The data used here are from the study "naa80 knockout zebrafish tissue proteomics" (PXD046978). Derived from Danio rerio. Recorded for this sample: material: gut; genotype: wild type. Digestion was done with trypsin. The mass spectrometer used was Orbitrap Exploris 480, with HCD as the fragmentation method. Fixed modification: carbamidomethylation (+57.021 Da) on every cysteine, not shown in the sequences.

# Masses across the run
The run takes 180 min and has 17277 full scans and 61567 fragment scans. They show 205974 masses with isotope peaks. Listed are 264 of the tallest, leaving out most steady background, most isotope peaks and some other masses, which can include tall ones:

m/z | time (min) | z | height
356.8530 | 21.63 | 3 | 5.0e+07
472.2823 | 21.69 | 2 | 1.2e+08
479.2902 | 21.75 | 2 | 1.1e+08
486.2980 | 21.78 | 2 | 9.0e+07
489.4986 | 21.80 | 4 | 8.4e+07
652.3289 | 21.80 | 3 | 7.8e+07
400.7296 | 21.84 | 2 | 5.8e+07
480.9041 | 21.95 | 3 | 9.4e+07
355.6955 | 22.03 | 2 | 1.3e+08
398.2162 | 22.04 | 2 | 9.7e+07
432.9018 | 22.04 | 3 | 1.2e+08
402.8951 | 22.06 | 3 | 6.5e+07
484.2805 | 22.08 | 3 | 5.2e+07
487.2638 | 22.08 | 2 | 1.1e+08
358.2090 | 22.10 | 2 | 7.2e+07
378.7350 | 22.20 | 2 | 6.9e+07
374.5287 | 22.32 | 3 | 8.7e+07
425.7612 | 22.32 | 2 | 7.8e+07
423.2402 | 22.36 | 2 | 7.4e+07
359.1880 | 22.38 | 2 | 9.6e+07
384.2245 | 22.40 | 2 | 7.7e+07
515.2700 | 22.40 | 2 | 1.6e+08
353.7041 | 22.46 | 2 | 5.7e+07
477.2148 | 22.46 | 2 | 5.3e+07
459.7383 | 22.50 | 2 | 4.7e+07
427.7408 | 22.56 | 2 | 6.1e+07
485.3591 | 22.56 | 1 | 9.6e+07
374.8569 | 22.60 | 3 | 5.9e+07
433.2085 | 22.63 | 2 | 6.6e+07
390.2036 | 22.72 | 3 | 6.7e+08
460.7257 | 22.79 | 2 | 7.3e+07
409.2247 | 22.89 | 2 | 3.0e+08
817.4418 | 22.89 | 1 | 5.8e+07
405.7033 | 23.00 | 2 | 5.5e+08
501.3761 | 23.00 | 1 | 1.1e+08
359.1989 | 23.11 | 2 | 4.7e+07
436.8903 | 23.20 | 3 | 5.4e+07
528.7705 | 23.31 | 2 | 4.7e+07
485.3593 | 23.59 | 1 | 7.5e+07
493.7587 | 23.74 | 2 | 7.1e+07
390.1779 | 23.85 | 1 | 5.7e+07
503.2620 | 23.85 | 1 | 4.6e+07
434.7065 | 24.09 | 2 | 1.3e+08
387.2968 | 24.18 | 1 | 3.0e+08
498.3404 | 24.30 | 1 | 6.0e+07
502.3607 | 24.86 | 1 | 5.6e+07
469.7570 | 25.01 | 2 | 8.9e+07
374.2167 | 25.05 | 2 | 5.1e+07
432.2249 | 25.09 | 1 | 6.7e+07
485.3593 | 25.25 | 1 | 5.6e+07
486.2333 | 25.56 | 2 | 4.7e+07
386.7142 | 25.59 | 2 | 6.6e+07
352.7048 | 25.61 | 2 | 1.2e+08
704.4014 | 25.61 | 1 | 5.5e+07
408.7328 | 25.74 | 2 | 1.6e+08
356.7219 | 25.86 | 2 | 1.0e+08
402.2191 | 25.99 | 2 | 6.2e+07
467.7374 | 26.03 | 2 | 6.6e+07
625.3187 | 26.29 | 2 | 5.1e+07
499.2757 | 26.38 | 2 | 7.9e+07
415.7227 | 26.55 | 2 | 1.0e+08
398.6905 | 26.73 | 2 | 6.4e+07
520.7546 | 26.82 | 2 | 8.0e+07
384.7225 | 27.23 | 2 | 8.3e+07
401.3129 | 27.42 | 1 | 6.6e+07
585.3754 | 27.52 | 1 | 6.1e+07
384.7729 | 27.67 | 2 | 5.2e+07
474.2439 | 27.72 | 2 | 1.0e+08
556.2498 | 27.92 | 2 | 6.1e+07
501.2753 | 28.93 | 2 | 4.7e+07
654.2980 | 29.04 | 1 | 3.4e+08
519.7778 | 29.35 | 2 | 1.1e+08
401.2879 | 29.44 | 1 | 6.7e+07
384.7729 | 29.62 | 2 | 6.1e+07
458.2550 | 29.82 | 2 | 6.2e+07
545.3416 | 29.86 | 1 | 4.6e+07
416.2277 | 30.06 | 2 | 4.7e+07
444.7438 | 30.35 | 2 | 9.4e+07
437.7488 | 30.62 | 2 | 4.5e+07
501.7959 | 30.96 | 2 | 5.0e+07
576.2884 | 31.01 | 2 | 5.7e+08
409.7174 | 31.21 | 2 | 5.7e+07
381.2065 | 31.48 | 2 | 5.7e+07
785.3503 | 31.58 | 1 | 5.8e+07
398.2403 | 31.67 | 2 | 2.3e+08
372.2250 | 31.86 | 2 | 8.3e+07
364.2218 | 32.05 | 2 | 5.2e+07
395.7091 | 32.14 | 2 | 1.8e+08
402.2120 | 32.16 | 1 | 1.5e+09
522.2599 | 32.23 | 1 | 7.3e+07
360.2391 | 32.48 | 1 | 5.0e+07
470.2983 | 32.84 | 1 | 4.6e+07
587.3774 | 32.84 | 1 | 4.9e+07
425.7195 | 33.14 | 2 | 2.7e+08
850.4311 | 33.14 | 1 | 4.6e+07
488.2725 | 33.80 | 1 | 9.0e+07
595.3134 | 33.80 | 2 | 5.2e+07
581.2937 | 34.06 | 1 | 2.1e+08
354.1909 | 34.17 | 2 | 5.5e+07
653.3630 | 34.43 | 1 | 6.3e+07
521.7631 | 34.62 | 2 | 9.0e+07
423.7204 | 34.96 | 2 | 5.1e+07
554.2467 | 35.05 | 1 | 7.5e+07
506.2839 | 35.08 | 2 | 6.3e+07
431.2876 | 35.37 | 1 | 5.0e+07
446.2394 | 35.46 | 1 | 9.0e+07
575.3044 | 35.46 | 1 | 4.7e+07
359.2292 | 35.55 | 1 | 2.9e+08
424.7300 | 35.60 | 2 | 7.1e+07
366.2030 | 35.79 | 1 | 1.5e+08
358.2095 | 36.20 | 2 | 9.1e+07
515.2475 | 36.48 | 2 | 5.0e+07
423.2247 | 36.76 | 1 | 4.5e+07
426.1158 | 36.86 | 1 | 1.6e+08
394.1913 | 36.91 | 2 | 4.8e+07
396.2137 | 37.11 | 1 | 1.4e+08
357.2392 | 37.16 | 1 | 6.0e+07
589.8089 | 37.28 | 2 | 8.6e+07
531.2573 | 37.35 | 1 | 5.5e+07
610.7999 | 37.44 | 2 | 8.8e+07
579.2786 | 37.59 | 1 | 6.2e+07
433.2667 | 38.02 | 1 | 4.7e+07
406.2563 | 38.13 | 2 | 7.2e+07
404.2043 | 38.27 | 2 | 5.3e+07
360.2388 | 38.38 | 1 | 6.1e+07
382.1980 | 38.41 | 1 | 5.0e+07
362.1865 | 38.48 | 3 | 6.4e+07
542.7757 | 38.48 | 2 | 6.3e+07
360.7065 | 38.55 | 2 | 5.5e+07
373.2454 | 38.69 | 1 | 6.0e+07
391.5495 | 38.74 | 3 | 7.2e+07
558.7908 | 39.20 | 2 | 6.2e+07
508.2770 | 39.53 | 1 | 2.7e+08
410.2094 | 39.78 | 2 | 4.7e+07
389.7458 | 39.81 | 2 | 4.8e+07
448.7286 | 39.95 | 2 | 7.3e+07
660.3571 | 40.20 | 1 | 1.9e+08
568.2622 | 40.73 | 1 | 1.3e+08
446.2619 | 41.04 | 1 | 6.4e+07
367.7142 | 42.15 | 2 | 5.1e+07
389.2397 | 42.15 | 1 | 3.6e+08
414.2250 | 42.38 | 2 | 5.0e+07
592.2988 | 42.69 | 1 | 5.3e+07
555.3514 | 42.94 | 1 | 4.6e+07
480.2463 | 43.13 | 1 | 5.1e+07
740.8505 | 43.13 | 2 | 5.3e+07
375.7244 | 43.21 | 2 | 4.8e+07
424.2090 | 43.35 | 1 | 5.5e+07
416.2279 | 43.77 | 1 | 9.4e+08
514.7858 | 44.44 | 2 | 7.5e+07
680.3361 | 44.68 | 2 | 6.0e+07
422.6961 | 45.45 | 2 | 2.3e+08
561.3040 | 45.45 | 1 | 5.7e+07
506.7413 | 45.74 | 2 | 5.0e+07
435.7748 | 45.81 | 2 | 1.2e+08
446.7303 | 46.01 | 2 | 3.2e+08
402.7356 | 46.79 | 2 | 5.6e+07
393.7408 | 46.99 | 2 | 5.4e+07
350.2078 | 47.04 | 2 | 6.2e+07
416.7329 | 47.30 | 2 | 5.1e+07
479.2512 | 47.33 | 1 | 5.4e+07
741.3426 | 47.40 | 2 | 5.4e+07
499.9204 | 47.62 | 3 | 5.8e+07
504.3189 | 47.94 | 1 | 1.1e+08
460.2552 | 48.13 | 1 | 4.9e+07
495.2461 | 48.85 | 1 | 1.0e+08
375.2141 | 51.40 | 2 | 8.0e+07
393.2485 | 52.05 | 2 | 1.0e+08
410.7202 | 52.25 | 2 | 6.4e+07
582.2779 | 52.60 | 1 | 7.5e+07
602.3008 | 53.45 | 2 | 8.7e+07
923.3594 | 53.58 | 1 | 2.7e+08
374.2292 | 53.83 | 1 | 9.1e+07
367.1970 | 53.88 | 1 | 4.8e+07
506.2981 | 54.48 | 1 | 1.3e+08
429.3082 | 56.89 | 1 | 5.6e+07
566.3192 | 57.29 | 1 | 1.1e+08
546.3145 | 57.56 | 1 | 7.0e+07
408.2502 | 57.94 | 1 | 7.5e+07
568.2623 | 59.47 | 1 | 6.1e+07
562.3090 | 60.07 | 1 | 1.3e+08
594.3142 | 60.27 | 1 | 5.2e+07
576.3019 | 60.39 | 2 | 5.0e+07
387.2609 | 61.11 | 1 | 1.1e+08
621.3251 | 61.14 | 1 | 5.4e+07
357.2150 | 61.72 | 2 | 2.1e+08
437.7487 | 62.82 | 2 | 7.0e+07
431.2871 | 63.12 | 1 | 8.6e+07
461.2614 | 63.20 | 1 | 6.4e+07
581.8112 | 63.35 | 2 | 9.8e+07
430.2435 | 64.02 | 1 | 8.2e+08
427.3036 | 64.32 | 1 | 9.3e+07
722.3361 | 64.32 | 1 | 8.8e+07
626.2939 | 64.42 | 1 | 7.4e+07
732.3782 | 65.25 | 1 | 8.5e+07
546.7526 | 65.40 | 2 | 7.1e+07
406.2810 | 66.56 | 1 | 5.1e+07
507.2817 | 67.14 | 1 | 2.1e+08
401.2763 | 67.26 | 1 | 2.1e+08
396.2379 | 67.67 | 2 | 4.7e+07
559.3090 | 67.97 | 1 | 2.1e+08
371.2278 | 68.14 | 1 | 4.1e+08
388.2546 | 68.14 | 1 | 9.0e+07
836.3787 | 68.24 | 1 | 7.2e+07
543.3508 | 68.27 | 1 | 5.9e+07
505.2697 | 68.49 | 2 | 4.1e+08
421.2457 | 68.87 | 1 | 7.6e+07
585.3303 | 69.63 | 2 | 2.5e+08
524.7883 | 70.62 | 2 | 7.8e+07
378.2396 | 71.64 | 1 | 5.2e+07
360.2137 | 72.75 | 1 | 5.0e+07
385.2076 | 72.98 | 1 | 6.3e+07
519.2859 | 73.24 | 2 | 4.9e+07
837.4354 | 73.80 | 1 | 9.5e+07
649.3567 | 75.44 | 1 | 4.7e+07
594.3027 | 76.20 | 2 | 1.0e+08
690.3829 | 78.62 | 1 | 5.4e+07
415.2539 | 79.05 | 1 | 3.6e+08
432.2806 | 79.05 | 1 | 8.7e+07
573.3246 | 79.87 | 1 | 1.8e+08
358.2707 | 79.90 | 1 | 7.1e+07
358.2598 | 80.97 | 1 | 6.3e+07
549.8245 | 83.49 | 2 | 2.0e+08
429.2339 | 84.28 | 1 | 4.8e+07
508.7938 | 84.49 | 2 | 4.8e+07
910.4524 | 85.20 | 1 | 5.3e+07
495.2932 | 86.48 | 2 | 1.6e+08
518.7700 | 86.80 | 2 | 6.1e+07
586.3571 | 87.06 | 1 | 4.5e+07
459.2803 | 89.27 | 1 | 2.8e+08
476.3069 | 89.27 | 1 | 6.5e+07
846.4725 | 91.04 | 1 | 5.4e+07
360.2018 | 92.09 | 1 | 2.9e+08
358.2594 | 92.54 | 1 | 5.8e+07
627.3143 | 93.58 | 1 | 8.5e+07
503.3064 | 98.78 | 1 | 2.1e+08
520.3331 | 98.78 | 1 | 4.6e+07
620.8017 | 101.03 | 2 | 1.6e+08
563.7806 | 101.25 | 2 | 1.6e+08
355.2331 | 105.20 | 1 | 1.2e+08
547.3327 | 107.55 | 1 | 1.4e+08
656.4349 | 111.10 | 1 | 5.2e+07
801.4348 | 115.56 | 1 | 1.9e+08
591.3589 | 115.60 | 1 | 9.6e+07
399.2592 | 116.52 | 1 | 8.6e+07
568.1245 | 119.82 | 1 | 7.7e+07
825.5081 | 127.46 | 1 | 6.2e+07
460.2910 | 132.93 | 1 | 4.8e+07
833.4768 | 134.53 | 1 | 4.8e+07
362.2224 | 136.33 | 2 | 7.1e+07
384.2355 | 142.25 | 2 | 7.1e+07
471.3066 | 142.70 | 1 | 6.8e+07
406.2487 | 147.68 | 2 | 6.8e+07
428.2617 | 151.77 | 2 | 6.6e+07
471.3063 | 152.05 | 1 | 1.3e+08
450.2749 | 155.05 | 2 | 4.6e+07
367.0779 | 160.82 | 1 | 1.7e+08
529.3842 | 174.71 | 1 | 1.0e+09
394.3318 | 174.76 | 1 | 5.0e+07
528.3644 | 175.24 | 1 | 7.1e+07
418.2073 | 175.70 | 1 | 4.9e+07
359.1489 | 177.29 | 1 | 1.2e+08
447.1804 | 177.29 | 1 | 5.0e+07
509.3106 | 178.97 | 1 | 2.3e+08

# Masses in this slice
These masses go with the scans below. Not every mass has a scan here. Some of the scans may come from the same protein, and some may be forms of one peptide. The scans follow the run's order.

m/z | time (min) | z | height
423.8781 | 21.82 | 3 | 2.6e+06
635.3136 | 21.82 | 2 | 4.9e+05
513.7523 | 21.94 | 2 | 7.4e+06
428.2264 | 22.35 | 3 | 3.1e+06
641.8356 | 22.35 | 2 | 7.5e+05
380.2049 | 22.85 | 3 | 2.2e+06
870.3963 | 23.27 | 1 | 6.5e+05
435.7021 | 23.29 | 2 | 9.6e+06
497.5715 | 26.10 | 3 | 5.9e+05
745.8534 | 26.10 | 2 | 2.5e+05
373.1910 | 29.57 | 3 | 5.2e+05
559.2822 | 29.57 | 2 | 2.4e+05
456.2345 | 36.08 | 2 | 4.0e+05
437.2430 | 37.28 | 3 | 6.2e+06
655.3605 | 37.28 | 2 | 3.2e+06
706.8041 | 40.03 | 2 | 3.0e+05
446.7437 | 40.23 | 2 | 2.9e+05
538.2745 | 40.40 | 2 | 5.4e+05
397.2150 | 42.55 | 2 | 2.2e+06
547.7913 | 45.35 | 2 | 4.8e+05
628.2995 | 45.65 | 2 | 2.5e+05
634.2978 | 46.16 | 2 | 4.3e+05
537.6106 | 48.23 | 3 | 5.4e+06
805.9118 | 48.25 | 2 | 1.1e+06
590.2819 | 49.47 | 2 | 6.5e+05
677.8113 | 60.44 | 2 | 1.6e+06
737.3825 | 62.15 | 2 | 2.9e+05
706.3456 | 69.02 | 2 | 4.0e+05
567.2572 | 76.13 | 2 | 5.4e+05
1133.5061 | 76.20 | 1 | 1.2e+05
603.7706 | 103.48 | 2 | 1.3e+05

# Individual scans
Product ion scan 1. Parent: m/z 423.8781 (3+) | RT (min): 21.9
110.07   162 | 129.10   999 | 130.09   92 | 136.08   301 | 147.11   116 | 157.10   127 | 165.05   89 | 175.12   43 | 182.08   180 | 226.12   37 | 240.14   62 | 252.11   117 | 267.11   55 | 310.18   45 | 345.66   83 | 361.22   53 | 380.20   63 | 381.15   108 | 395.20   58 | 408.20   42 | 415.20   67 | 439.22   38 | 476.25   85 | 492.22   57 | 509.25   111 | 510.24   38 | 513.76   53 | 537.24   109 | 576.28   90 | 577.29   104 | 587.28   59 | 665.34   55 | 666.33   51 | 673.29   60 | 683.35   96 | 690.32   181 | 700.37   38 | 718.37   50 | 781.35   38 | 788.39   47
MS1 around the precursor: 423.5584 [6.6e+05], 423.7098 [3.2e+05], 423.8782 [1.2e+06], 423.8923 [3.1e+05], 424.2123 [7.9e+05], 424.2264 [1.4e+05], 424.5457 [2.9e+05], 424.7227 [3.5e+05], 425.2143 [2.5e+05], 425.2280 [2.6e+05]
Shortlist: {"DKTHGGPTDSVR": "very likely, 90%"}
Peak assignments:
110.07,H immonium
175.12,y1
226.12,b2-H2O
361.22,y3
476.25,y4
577.29,y5
788.39,y8

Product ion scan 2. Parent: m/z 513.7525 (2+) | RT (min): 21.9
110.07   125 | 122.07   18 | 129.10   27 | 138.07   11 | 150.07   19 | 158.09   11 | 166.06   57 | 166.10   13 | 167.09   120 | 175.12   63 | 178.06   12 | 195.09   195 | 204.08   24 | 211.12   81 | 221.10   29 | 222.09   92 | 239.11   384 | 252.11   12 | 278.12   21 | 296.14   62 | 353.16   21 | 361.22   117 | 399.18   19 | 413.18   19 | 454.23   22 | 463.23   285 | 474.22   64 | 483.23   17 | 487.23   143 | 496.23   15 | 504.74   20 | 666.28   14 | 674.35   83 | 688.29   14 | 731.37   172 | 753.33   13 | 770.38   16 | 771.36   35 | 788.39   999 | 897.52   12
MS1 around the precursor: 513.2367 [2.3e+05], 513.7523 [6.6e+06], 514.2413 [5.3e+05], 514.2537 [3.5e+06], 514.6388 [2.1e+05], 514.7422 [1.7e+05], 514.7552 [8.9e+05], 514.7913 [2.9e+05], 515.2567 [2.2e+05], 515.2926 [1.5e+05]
Relative to scan 1, this peptide measures about 243.12 Da lighter. Shared peaks include scan 1's y1, y3 and y8.
Shortlist: {"THGGPTDSVR": "near certain, 99%"}
Peak assignments:
110.07,H immonium
158.09,y1-NH3
167.09,int HG-CO
175.12,y1
195.09,int HG
211.12,a2
221.10,b2-H2O
239.11,b2
252.11,int HGG
278.12,b3-H2O
296.14,b3
353.16,b4
361.22,y3
454.23,y9-H2O++
463.23,y9++
504.74,parent-H2O++
674.35,y6
731.37,y7
770.38,y8-H2O
771.36,y8-NH3
788.39,y8

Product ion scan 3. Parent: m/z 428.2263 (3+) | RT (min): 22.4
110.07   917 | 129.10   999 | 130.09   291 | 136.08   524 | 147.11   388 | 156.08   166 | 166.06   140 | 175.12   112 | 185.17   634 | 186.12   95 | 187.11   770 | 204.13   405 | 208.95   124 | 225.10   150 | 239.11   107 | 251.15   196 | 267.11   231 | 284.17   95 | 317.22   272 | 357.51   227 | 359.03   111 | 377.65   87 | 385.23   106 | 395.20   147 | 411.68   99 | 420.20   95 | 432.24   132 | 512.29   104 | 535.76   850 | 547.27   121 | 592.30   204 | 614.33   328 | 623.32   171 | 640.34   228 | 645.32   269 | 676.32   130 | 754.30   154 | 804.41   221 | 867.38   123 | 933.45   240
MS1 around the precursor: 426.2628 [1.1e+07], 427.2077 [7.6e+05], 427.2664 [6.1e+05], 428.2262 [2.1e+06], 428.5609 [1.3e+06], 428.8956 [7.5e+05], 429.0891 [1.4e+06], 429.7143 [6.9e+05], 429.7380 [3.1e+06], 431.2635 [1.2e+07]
Shortlist: {"VIHEKEDDLGK": "near certain, 99%"}
Peak assignments:
110.07,H immonium
129.10,y1-H2O
130.09,y1-NH3
147.11,y1
185.17,a2
186.12,y2-H2O
187.11,y2-NH3
204.13,y2
239.11,int HE-CO
251.15,int IH
267.11,int HE
317.22,y3
357.51,y9+++
395.20,y10+++
432.24,y4
535.76,y9++
547.27,y5
592.30,y10++
676.32,y6
804.41,y7
933.45,y8

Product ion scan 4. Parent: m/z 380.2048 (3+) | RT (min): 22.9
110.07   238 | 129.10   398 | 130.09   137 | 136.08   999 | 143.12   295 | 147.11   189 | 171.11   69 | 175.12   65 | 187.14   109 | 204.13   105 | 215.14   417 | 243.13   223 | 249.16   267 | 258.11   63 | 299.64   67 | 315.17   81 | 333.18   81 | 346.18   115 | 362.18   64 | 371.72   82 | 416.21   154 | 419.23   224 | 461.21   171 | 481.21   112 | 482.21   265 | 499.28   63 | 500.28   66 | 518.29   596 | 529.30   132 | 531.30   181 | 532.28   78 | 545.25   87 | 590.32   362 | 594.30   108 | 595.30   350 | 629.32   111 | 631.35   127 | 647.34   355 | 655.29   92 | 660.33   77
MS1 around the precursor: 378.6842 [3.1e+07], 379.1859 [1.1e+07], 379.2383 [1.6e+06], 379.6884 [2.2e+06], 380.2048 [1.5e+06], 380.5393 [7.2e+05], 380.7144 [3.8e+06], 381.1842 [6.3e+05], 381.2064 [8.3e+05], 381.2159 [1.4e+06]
Shortlist: {"KLEIGHN(deam)GNR": "very likely, 85%"}
Peak assignments:
110.07,H immonium
175.12,y1
299.64,y5++
346.18,y3
461.21,y4
655.29,y6

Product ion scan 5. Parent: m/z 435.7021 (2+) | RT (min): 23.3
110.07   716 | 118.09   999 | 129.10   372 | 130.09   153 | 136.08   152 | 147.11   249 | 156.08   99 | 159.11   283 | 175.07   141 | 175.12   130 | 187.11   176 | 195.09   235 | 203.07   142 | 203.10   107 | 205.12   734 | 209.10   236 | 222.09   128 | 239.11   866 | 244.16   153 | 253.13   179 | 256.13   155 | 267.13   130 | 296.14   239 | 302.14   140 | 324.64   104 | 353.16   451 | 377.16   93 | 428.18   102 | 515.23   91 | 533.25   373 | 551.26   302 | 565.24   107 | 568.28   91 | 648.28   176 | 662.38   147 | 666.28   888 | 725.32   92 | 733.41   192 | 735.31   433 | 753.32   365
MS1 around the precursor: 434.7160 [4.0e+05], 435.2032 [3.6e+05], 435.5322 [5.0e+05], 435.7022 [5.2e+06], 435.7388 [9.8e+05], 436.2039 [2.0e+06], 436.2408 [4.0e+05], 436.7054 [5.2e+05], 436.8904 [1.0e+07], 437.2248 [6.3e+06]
Relative to scan 2, this peptide measures about 156.10 Da lighter. Shared peaks include scan 2's b2, b3 and b4. Moved by the same mass: that scan's y3 to 205.12 (y2 here).
Shortlist: {"THGGPTDSV": "near certain, 99%"}
Peak assignments:
110.07,H immonium
118.09,y1
175.07,int DS-CO
187.11,y2-H2O
195.09,int HG
203.07,int DS
205.12,y2
239.11,b2
256.13,int GPT
267.13,b6-H2O++
296.14,b3
302.14,y3-H2O
324.64,b7-H2O++
353.16,b4
533.25,b6-H2O
551.26,b6
648.28,b7-H2O
666.28,b7
725.32,a8
735.31,b8-H2O
753.32,b8

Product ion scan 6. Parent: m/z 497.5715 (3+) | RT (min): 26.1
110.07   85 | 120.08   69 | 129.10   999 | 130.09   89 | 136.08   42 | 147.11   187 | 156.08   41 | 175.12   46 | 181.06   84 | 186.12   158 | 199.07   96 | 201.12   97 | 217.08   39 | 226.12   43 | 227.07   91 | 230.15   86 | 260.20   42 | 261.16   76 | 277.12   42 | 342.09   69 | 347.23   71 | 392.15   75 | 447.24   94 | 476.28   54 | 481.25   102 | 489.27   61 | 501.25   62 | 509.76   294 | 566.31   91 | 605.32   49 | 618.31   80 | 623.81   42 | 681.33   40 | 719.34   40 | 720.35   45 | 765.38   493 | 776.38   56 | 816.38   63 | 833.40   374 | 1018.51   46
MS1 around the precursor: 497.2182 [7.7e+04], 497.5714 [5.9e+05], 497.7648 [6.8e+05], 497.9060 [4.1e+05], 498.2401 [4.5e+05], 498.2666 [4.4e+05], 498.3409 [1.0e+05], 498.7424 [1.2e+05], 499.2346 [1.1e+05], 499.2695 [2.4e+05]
Shortlist: {"EDDLGKGGNEESLK": "near certain, 99%"}
Peak assignments:
129.10,y1-H2O
130.09,y1-NH3
147.11,y1
186.12,int GK
201.12,int SL
217.08,a2
227.07,b2-H2O
260.20,y2
342.09,b3-H2O
347.23,y3
476.28,y4
481.25,y9++
501.25,y10-NH3++
509.76,y10++
566.31,y11++
605.32,y5
623.81,y12++
681.33,y13++
719.34,y6
776.38,y7
816.38,y8-NH3
833.40,y8
1018.51,y10

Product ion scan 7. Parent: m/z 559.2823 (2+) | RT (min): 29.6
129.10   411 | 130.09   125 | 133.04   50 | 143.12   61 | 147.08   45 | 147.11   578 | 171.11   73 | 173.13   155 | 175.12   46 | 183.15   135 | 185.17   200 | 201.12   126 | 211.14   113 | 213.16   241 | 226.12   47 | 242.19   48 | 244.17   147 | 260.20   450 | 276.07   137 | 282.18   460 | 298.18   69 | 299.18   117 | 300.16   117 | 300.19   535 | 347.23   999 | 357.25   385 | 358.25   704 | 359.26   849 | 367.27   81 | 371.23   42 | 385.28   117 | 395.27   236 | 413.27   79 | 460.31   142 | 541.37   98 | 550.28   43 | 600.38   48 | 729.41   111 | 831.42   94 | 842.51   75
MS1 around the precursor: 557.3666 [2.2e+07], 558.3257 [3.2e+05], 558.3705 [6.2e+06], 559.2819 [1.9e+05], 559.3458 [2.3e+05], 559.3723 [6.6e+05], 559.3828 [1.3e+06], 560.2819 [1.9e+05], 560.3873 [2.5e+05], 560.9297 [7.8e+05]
Shortlist: {"CDIELDKPK": "near certain, 99%"}
Peak assignments:
129.10,y1-H2O
130.09,y1-NH3
133.04,a1
147.11,y1
244.17,y2
276.07,b2
550.28,parent-H2O++
600.38,y5
729.41,y6
842.51,y7

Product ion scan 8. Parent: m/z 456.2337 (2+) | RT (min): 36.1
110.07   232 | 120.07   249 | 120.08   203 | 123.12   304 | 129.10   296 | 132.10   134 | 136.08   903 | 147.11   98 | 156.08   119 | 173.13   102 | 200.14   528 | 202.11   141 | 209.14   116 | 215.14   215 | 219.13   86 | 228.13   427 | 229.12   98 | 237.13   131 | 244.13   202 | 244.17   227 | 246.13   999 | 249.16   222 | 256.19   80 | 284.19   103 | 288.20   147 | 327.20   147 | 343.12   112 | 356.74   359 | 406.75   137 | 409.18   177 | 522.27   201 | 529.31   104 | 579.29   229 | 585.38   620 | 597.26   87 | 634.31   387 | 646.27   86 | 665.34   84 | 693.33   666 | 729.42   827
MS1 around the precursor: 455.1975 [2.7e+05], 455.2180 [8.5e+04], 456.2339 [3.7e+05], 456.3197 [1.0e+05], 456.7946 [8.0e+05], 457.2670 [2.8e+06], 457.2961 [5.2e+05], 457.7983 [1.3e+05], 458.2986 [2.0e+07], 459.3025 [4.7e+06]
Shortlist: {"HVGDLGNVT": "near certain, 99%"}
Peak assignments:
110.07,H immonium
120.07,y1
209.14,a2
219.13,y2
237.13,b2
409.18,b4
522.27,b5
579.29,b6
665.34,a7
693.33,b7

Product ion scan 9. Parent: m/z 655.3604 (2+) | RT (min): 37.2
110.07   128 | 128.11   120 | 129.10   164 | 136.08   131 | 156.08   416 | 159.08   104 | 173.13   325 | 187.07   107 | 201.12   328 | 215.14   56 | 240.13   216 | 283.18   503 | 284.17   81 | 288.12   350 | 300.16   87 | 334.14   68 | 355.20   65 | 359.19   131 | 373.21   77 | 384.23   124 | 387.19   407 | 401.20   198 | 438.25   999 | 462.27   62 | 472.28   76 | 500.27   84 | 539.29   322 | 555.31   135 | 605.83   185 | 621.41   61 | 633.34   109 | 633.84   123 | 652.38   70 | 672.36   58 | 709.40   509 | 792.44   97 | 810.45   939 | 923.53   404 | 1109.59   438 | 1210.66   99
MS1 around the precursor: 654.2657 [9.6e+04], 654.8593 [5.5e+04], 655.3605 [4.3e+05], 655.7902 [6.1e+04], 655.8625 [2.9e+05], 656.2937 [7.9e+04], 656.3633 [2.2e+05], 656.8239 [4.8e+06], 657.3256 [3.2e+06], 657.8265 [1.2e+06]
Shortlist: {"VTGEITGLTPGKH": "near certain, 99%"}
Peak assignments:
110.07,H immonium
156.08,y1
159.08,int TG
173.13,a2
187.07,int GE
201.12,b2
215.14,int IT
240.13,b3-H2O
283.18,int PGK
284.17,y2
288.12,int TGE
300.16,int GEI
359.19,a4
373.21,int TGLT
384.23,int TPGK
387.19,b4
401.20,int TGEI
438.25,y4
462.27,y9++
472.28,a5
500.27,b5
539.29,y5
555.31,y11++
605.83,y12++
652.38,y6
709.40,y7
792.44,y8-H2O
810.45,y8
923.53,y9
1109.59,y11
1210.66,y12

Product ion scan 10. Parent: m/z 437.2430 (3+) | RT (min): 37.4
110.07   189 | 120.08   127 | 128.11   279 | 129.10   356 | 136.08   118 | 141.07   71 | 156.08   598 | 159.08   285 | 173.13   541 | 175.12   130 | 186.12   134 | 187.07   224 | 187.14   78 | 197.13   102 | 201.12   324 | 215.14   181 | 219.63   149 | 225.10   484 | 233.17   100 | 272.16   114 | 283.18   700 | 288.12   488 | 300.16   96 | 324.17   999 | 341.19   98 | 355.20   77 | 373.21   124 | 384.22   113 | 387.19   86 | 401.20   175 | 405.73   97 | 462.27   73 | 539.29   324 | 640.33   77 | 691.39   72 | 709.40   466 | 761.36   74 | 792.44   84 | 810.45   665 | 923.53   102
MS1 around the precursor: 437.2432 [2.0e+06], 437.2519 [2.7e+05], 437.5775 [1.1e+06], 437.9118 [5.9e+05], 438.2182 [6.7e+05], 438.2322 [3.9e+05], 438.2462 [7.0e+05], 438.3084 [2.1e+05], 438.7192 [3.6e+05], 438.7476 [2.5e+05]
Same neutral mass as scan 9, at another charge and at about the same time. The peaks in common include scan 9's b2, b4, y1, y5, y7, y8, y9 and y9++.
Shortlist: {"VTGEITGLTPGKH": "near certain, 99%"}
Peak assignments:
110.07,H immonium
141.07,int TG-H2O
156.08,y1
159.08,int TG
173.13,a2
186.12,int GK
187.07,int GE
187.14,int IT-CO
197.13,int IT-H2O
201.12,b2
215.14,int IT
219.63,y4++
272.16,int ITG
283.18,int PGK
288.12,int TGE
300.16,int GEI
324.17,y3-NH3
341.19,y3
355.20,y7++
373.21,int TGLT
384.22,int TPGK
387.19,b4
401.20,int TGEI
405.73,y8++
462.27,y9++
539.29,y5
640.33,b7-H2O
691.39,y7-H2O
709.40,y7
792.44,y8-H2O
810.45,y8
923.53,y9

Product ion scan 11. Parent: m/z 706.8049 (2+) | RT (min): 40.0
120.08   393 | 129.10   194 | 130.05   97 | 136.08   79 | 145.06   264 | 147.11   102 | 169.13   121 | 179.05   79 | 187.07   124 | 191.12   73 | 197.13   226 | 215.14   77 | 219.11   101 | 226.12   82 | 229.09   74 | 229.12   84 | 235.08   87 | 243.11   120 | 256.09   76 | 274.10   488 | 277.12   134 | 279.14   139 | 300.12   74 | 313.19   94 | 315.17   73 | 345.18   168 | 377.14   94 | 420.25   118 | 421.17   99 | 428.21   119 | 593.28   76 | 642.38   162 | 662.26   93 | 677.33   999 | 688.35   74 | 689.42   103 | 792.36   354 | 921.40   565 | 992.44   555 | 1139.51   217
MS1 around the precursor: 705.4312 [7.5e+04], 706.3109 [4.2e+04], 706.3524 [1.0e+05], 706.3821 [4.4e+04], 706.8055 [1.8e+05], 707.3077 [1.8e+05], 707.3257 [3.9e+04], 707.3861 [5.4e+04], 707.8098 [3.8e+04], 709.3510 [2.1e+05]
Shortlist: {"SGEFAEDPCSSVK": "near certain, 99%"}
Peak assignments:
120.08,F immonium
129.10,y1-H2O
145.06,b2
147.11,y1
187.07,int GE
191.12,int FA-CO
219.11,int FA
256.09,b3-H2O
274.10,b3
277.12,int EF
420.25,y4
421.17,b4
677.33,y6
792.36,y7
921.40,y8
992.44,y9
1139.51,y10

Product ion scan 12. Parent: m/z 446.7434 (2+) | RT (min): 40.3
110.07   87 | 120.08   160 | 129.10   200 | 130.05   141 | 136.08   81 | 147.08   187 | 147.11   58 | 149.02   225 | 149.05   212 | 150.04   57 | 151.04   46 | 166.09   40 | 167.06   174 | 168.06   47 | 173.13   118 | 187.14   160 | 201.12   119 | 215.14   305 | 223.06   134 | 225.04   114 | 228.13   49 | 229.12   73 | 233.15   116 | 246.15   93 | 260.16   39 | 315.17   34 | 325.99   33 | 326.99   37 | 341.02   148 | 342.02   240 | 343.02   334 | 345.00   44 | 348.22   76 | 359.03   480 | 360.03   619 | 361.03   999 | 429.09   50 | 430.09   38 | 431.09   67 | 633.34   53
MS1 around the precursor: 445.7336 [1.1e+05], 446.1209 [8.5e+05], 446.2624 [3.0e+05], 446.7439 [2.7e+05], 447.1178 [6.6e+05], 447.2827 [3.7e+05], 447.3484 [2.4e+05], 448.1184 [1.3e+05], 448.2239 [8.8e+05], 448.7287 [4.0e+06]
Shortlist: no confident match

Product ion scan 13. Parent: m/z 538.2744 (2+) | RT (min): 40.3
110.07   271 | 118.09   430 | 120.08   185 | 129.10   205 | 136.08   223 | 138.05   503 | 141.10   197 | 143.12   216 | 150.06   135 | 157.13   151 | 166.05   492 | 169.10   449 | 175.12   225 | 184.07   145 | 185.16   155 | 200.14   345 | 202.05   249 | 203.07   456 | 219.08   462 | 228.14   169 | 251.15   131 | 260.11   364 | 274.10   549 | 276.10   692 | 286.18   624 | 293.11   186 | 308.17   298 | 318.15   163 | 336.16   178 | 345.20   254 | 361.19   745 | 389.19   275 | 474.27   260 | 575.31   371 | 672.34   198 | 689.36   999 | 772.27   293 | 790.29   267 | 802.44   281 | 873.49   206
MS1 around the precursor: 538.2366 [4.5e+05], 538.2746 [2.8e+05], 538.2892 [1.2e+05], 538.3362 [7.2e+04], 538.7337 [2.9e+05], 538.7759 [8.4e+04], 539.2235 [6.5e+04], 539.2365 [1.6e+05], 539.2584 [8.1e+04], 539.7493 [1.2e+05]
Shortlist: {"SDALNTAIDR": "near certain, 99%"}
Peak assignments:
175.12,y1
203.07,b2
274.10,b3
286.18,int TAI
474.27,y4
575.31,y5
672.34,y6-NH3
689.36,y6
802.44,y7
873.49,y8

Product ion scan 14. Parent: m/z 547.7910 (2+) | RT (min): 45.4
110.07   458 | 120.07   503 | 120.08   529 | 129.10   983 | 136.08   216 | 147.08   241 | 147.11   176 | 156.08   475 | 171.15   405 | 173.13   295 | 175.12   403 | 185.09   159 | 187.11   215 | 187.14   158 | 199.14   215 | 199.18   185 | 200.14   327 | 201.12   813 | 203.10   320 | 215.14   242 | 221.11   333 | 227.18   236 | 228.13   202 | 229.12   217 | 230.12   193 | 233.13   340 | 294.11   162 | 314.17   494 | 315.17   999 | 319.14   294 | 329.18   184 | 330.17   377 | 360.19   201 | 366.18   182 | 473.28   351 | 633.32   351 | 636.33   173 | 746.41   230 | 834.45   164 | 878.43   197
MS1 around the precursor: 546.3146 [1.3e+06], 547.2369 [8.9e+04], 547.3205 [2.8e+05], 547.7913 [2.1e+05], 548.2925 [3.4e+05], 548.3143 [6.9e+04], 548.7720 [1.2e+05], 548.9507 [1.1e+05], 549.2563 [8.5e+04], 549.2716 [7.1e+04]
Shortlist: {"FKEEVLQTT": "near certain, 98%"}
Peak assignments:
120.07,y1
120.08,F immonium
203.10,y2-H2O
221.11,y2
633.32,b5
746.41,b6

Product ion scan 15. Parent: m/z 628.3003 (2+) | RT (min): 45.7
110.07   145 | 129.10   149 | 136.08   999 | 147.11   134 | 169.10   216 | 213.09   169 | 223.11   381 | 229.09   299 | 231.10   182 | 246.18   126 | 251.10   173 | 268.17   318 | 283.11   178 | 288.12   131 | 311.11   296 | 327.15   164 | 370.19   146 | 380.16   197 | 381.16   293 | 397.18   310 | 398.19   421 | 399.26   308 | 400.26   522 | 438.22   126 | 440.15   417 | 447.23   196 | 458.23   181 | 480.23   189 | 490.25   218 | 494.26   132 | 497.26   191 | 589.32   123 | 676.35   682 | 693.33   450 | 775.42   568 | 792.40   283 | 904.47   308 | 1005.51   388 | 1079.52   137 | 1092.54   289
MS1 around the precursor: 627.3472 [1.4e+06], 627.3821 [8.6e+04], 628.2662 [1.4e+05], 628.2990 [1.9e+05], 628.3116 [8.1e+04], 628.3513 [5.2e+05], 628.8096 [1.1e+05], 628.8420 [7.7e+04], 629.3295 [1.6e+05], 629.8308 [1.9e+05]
Shortlist: {"HVGDLGNVTADAS": "toss-up, 50%"}
Peak assignments:
110.07,H immonium
438.22,b9-H2O++
447.23,b9++
693.33,b7
792.40,b8
1079.52,b11

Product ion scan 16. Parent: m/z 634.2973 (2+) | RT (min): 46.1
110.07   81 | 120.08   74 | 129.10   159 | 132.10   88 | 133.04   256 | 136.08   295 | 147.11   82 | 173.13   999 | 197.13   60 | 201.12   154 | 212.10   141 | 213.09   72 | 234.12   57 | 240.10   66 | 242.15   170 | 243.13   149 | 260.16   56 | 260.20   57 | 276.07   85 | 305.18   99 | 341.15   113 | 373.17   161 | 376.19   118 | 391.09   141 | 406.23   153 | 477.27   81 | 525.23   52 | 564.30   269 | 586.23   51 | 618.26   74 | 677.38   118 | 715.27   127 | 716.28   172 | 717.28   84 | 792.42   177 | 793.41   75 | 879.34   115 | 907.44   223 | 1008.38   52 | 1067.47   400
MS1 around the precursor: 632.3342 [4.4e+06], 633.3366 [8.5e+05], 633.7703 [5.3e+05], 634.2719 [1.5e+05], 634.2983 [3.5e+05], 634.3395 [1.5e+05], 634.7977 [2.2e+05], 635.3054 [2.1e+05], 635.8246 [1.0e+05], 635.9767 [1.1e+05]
Shortlist: {"SICDDLSATGTK": "near certain, 99%"}
Peak assignments:
129.10,y1-H2O
133.04,C(cam) immonium
147.11,y1
173.13,a2
201.12,b2
276.07,int CD
305.18,y3
391.09,int CDD
406.23,y4
477.27,y5
525.23,y10-H2O++
564.30,y6
677.38,y7
792.42,y8
907.44,y9
1067.47,y10

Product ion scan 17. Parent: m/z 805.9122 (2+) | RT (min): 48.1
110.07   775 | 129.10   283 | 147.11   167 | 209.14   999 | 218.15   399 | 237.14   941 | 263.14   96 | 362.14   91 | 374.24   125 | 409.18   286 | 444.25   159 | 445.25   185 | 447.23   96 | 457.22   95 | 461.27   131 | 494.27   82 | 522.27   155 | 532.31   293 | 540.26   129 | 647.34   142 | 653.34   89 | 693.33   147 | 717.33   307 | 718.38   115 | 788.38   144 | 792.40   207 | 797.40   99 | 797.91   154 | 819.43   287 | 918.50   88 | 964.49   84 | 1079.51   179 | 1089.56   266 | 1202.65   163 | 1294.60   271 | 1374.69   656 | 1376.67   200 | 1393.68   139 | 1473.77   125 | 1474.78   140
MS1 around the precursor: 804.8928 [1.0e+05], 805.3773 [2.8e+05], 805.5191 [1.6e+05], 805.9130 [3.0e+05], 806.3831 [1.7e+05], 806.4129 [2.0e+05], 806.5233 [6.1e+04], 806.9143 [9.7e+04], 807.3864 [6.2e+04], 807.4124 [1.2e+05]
Compared with scan 8, this peptide measures about 699.36 Da heavier. Shared peaks include scan 8's b2, b4, b5 and b7. Shifted by that mass: scan 8's y1 to 819.43 (y9 here), y2 to 918.50 (y10 here).
Shortlist: {"HVGDLGNVTADASGVAK": "near certain, 99%"}
Peak assignments:
110.07,H immonium
129.10,y1-H2O
147.11,y1
209.14,a2
218.15,y2
237.14,b2
374.24,y4
409.18,b4
444.25,y5-NH3
447.23,b9++
461.27,y5
494.27,a5
522.27,b5
532.31,y6
540.26,b11++
647.34,y7
693.33,b7
718.38,y8
792.40,b8
797.40,parent-NH3++
797.91,parent-NH3++ M+1
819.43,y9
918.50,y10
964.49,b10
1079.51,b11
1089.56,y12
1202.65,y13
1294.60,b14
1374.69,y15
1393.68,b15
1473.77,y16
1474.78,y16 M+1

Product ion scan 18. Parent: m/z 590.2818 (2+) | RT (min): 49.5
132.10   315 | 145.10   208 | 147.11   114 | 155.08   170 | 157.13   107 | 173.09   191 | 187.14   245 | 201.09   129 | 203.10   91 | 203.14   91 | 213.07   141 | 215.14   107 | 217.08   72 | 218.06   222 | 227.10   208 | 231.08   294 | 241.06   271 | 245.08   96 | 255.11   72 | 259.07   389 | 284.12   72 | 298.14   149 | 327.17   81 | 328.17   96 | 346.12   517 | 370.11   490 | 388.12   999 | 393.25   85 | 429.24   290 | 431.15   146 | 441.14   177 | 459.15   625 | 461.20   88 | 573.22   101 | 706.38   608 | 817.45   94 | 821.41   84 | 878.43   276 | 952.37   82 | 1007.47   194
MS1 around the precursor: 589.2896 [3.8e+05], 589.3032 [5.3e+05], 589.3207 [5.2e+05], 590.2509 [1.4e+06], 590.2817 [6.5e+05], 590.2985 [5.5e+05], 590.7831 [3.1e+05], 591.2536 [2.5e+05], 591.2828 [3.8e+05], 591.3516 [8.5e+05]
Shortlist: {"ATEGDPTDFVK": "near certain, 99%"}
Peak assignments:
145.10,a2
147.11,y1
155.08,b2-H2O
173.09,b2
284.12,b3-H2O
393.25,y3
461.20,int PTDF
706.38,y6
821.41,y7
878.43,y8
1007.47,y9

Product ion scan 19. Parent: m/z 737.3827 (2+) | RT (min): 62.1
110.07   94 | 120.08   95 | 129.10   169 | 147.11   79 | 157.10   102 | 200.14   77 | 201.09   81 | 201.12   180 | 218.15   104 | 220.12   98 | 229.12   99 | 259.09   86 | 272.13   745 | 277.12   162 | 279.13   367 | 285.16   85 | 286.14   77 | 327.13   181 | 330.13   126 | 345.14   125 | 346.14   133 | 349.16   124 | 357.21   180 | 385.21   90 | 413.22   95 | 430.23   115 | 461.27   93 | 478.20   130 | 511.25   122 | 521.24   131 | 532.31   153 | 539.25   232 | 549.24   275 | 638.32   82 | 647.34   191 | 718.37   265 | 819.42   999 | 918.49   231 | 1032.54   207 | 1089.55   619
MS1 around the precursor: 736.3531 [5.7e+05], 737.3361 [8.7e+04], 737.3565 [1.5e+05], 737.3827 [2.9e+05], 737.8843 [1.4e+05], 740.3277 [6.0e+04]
Compared with scan 17, the neutral mass is about 137.06 Da lighter. The peaks in common include scan 17's y2, y5, y6, y7, y8, y9, y10 and y12. Moved by the same mass: scan 17's b4 to 272.13 (b3 here), b5 to 385.21 (b4 here).
Shortlist: {"VGDLGNVTADASGVAK": "near certain, 99%"}
Peak assignments:
129.10,a2
147.11,y1
157.10,b2
200.14,y2-H2O
201.12,y2-NH3
218.15,y2
229.12,int DL
272.13,b3
285.16,int LGN
286.14,int GDL
345.14,int ADAS
357.21,y4-NH3
385.21,b4
461.27,y5
532.31,y6
539.25,b6-NH3
638.32,b7-NH3
647.34,y7
718.37,y8
819.42,y9
918.49,y10
1032.54,y11
1089.55,y12

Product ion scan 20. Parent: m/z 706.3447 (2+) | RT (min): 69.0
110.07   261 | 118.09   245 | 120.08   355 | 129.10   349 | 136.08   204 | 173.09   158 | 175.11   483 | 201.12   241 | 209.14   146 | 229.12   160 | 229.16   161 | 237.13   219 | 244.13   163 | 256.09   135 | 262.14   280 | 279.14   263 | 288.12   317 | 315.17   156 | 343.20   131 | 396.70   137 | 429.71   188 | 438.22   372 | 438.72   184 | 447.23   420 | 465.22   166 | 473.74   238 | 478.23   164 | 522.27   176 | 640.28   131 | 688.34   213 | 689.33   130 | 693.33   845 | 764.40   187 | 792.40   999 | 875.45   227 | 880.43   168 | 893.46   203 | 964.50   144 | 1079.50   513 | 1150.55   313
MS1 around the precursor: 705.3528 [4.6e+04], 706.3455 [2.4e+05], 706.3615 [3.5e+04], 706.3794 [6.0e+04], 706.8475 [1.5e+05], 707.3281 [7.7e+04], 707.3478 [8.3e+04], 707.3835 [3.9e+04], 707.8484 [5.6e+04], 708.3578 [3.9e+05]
Against scan 17, this peptide measures about 199.13 Da lighter. Recurring here: scan 17's b2, b5, b7, b8, b9++ and b11. Shifted by that mass: that scan's y4 to 175.11 (y2 here), y5 to 262.14 (y3 here).
Shortlist: {"HVGDLGNVTADASGV": "near certain, 99%"}
Peak assignments:
110.07,H immonium
118.09,y1
173.09,int TA
175.11,y2
201.12,int VT
209.14,a2
229.12,int DL
237.13,b2
244.13,y3-H2O
262.14,y3
288.12,int TAD
315.17,y4-H2O
396.70,b8++
438.22,b9-H2O++
438.72,b9-NH3++
447.23,b9++
473.74,b10-H2O++
522.27,b5
693.33,b7
792.40,b8
875.45,b9-H2O
893.46,b9
1079.50,b11
1150.55,b12

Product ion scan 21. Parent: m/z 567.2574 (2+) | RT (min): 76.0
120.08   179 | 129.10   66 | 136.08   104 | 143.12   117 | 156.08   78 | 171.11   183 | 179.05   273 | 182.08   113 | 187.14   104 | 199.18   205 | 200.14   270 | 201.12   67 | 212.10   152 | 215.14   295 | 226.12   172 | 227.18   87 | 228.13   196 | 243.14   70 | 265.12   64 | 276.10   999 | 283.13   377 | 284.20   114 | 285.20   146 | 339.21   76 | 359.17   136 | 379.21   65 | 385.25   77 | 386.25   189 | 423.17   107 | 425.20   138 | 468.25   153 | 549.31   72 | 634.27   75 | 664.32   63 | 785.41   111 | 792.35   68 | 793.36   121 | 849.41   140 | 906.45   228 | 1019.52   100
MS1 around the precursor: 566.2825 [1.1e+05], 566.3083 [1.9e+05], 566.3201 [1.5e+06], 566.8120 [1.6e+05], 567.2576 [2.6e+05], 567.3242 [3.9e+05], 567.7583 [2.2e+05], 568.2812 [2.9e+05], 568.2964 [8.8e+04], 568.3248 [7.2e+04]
Shortlist: {"NLSGQPNFPC": "near certain, 99%"}
Peak assignments:
120.08,F immonium
179.05,y1
200.14,a2
228.13,b2
276.10,y2
359.17,int PNF
423.17,y3
634.27,y5

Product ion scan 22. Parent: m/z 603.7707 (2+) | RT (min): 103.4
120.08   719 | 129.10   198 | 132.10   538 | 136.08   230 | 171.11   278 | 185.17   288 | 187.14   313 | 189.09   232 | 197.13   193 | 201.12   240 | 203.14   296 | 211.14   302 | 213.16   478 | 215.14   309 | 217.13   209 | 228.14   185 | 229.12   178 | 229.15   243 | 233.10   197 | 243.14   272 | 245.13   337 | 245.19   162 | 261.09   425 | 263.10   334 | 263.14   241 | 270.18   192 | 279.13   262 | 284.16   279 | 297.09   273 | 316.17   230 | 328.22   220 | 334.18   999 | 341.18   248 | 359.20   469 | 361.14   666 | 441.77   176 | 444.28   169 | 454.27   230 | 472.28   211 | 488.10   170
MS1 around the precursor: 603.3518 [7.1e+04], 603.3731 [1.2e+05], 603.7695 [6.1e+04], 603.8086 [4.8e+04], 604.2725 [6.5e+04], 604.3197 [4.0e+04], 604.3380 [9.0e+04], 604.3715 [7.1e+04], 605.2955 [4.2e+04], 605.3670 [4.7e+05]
Shortlist: unknown

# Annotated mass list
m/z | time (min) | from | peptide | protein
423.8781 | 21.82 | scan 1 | DKTHGGPTDSVR | sod1
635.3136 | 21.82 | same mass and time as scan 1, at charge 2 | DKTHGGPTDSVR | sod1
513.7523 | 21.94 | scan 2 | THGGPTDSVR | sod1
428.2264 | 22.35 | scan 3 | VIHEKEDDLGK | sod1
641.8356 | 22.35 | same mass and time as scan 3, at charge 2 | VIHEKEDDLGK | sod1
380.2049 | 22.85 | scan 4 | KLEIGHN(deam)GNR | tm9sf3
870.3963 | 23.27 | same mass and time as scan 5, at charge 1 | THGGPTDSV | sod1
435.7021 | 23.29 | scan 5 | THGGPTDSV | sod1
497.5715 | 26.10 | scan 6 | EDDLGKGGNEESLK | sod1
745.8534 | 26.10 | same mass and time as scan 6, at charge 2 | EDDLGKGGNEESLK | sod1
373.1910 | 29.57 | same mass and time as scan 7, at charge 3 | CDIELDKPK | tm9sf3
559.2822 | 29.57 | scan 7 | CDIELDKPK | tm9sf3
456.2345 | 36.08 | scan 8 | HVGDLGNVT | sod1
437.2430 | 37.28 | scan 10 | VTGEITGLTPGKH | sod1
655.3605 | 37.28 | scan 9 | VTGEITGLTPGKH | sod1
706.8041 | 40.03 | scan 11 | SGEFAEDPCSSVK | ctnna1
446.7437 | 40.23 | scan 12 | no label | -
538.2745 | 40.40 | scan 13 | SDALNTAIDR | ctnna1
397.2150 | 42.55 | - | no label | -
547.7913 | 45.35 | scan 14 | FKEEVLQTT | tm9sf3
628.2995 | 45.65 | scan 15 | HVGDLGNVTADAS (uncertain) | sod1, if the peptide is right
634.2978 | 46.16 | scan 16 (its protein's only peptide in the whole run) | SICDDLSATGTK | casp6b.2 (rests on one peptide)
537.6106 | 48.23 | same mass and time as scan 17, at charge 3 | HVGDLGNVTADASGVAK | sod1
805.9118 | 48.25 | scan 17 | HVGDLGNVTADASGVAK | sod1
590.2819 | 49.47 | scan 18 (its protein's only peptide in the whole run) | ATEGDPTDFVK | tmem205 (rests on one peptide)
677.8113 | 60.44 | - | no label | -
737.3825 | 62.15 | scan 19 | VGDLGNVTADASGVAK | sod1
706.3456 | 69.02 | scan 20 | HVGDLGNVTADASGV | sod1
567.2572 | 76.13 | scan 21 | NLSGQPNFPC | tm9sf3
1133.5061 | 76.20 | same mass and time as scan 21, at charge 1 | NLSGQPNFPC | tm9sf3
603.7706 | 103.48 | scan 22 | no label | -

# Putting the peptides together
- Scans 1, 2, 3, 5, 6, 8, 9, 10, 17, 19 and 20: 10 peptides of Superoxide dismutase [Cu-Zn] (sod1, O73872). These scans cover residues 32-44, 69-97 and 119-137 of its 154 residues. Scan 15 may belong here too.
- Scans 4, 7, 14 and 21: 4 peptides of Transmembrane 9 superfamily member (tm9sf3, Q7ZV33). These scans cover residues 95-103, 105-113, 157-166 and 416-425 of its 586 residues.
- Scans 11 and 13: 2 peptides of Catenin alpha-1 (ctnna1, Q9PVF8). These scans cover residues 108-120 and 361-370 of its 907 residues.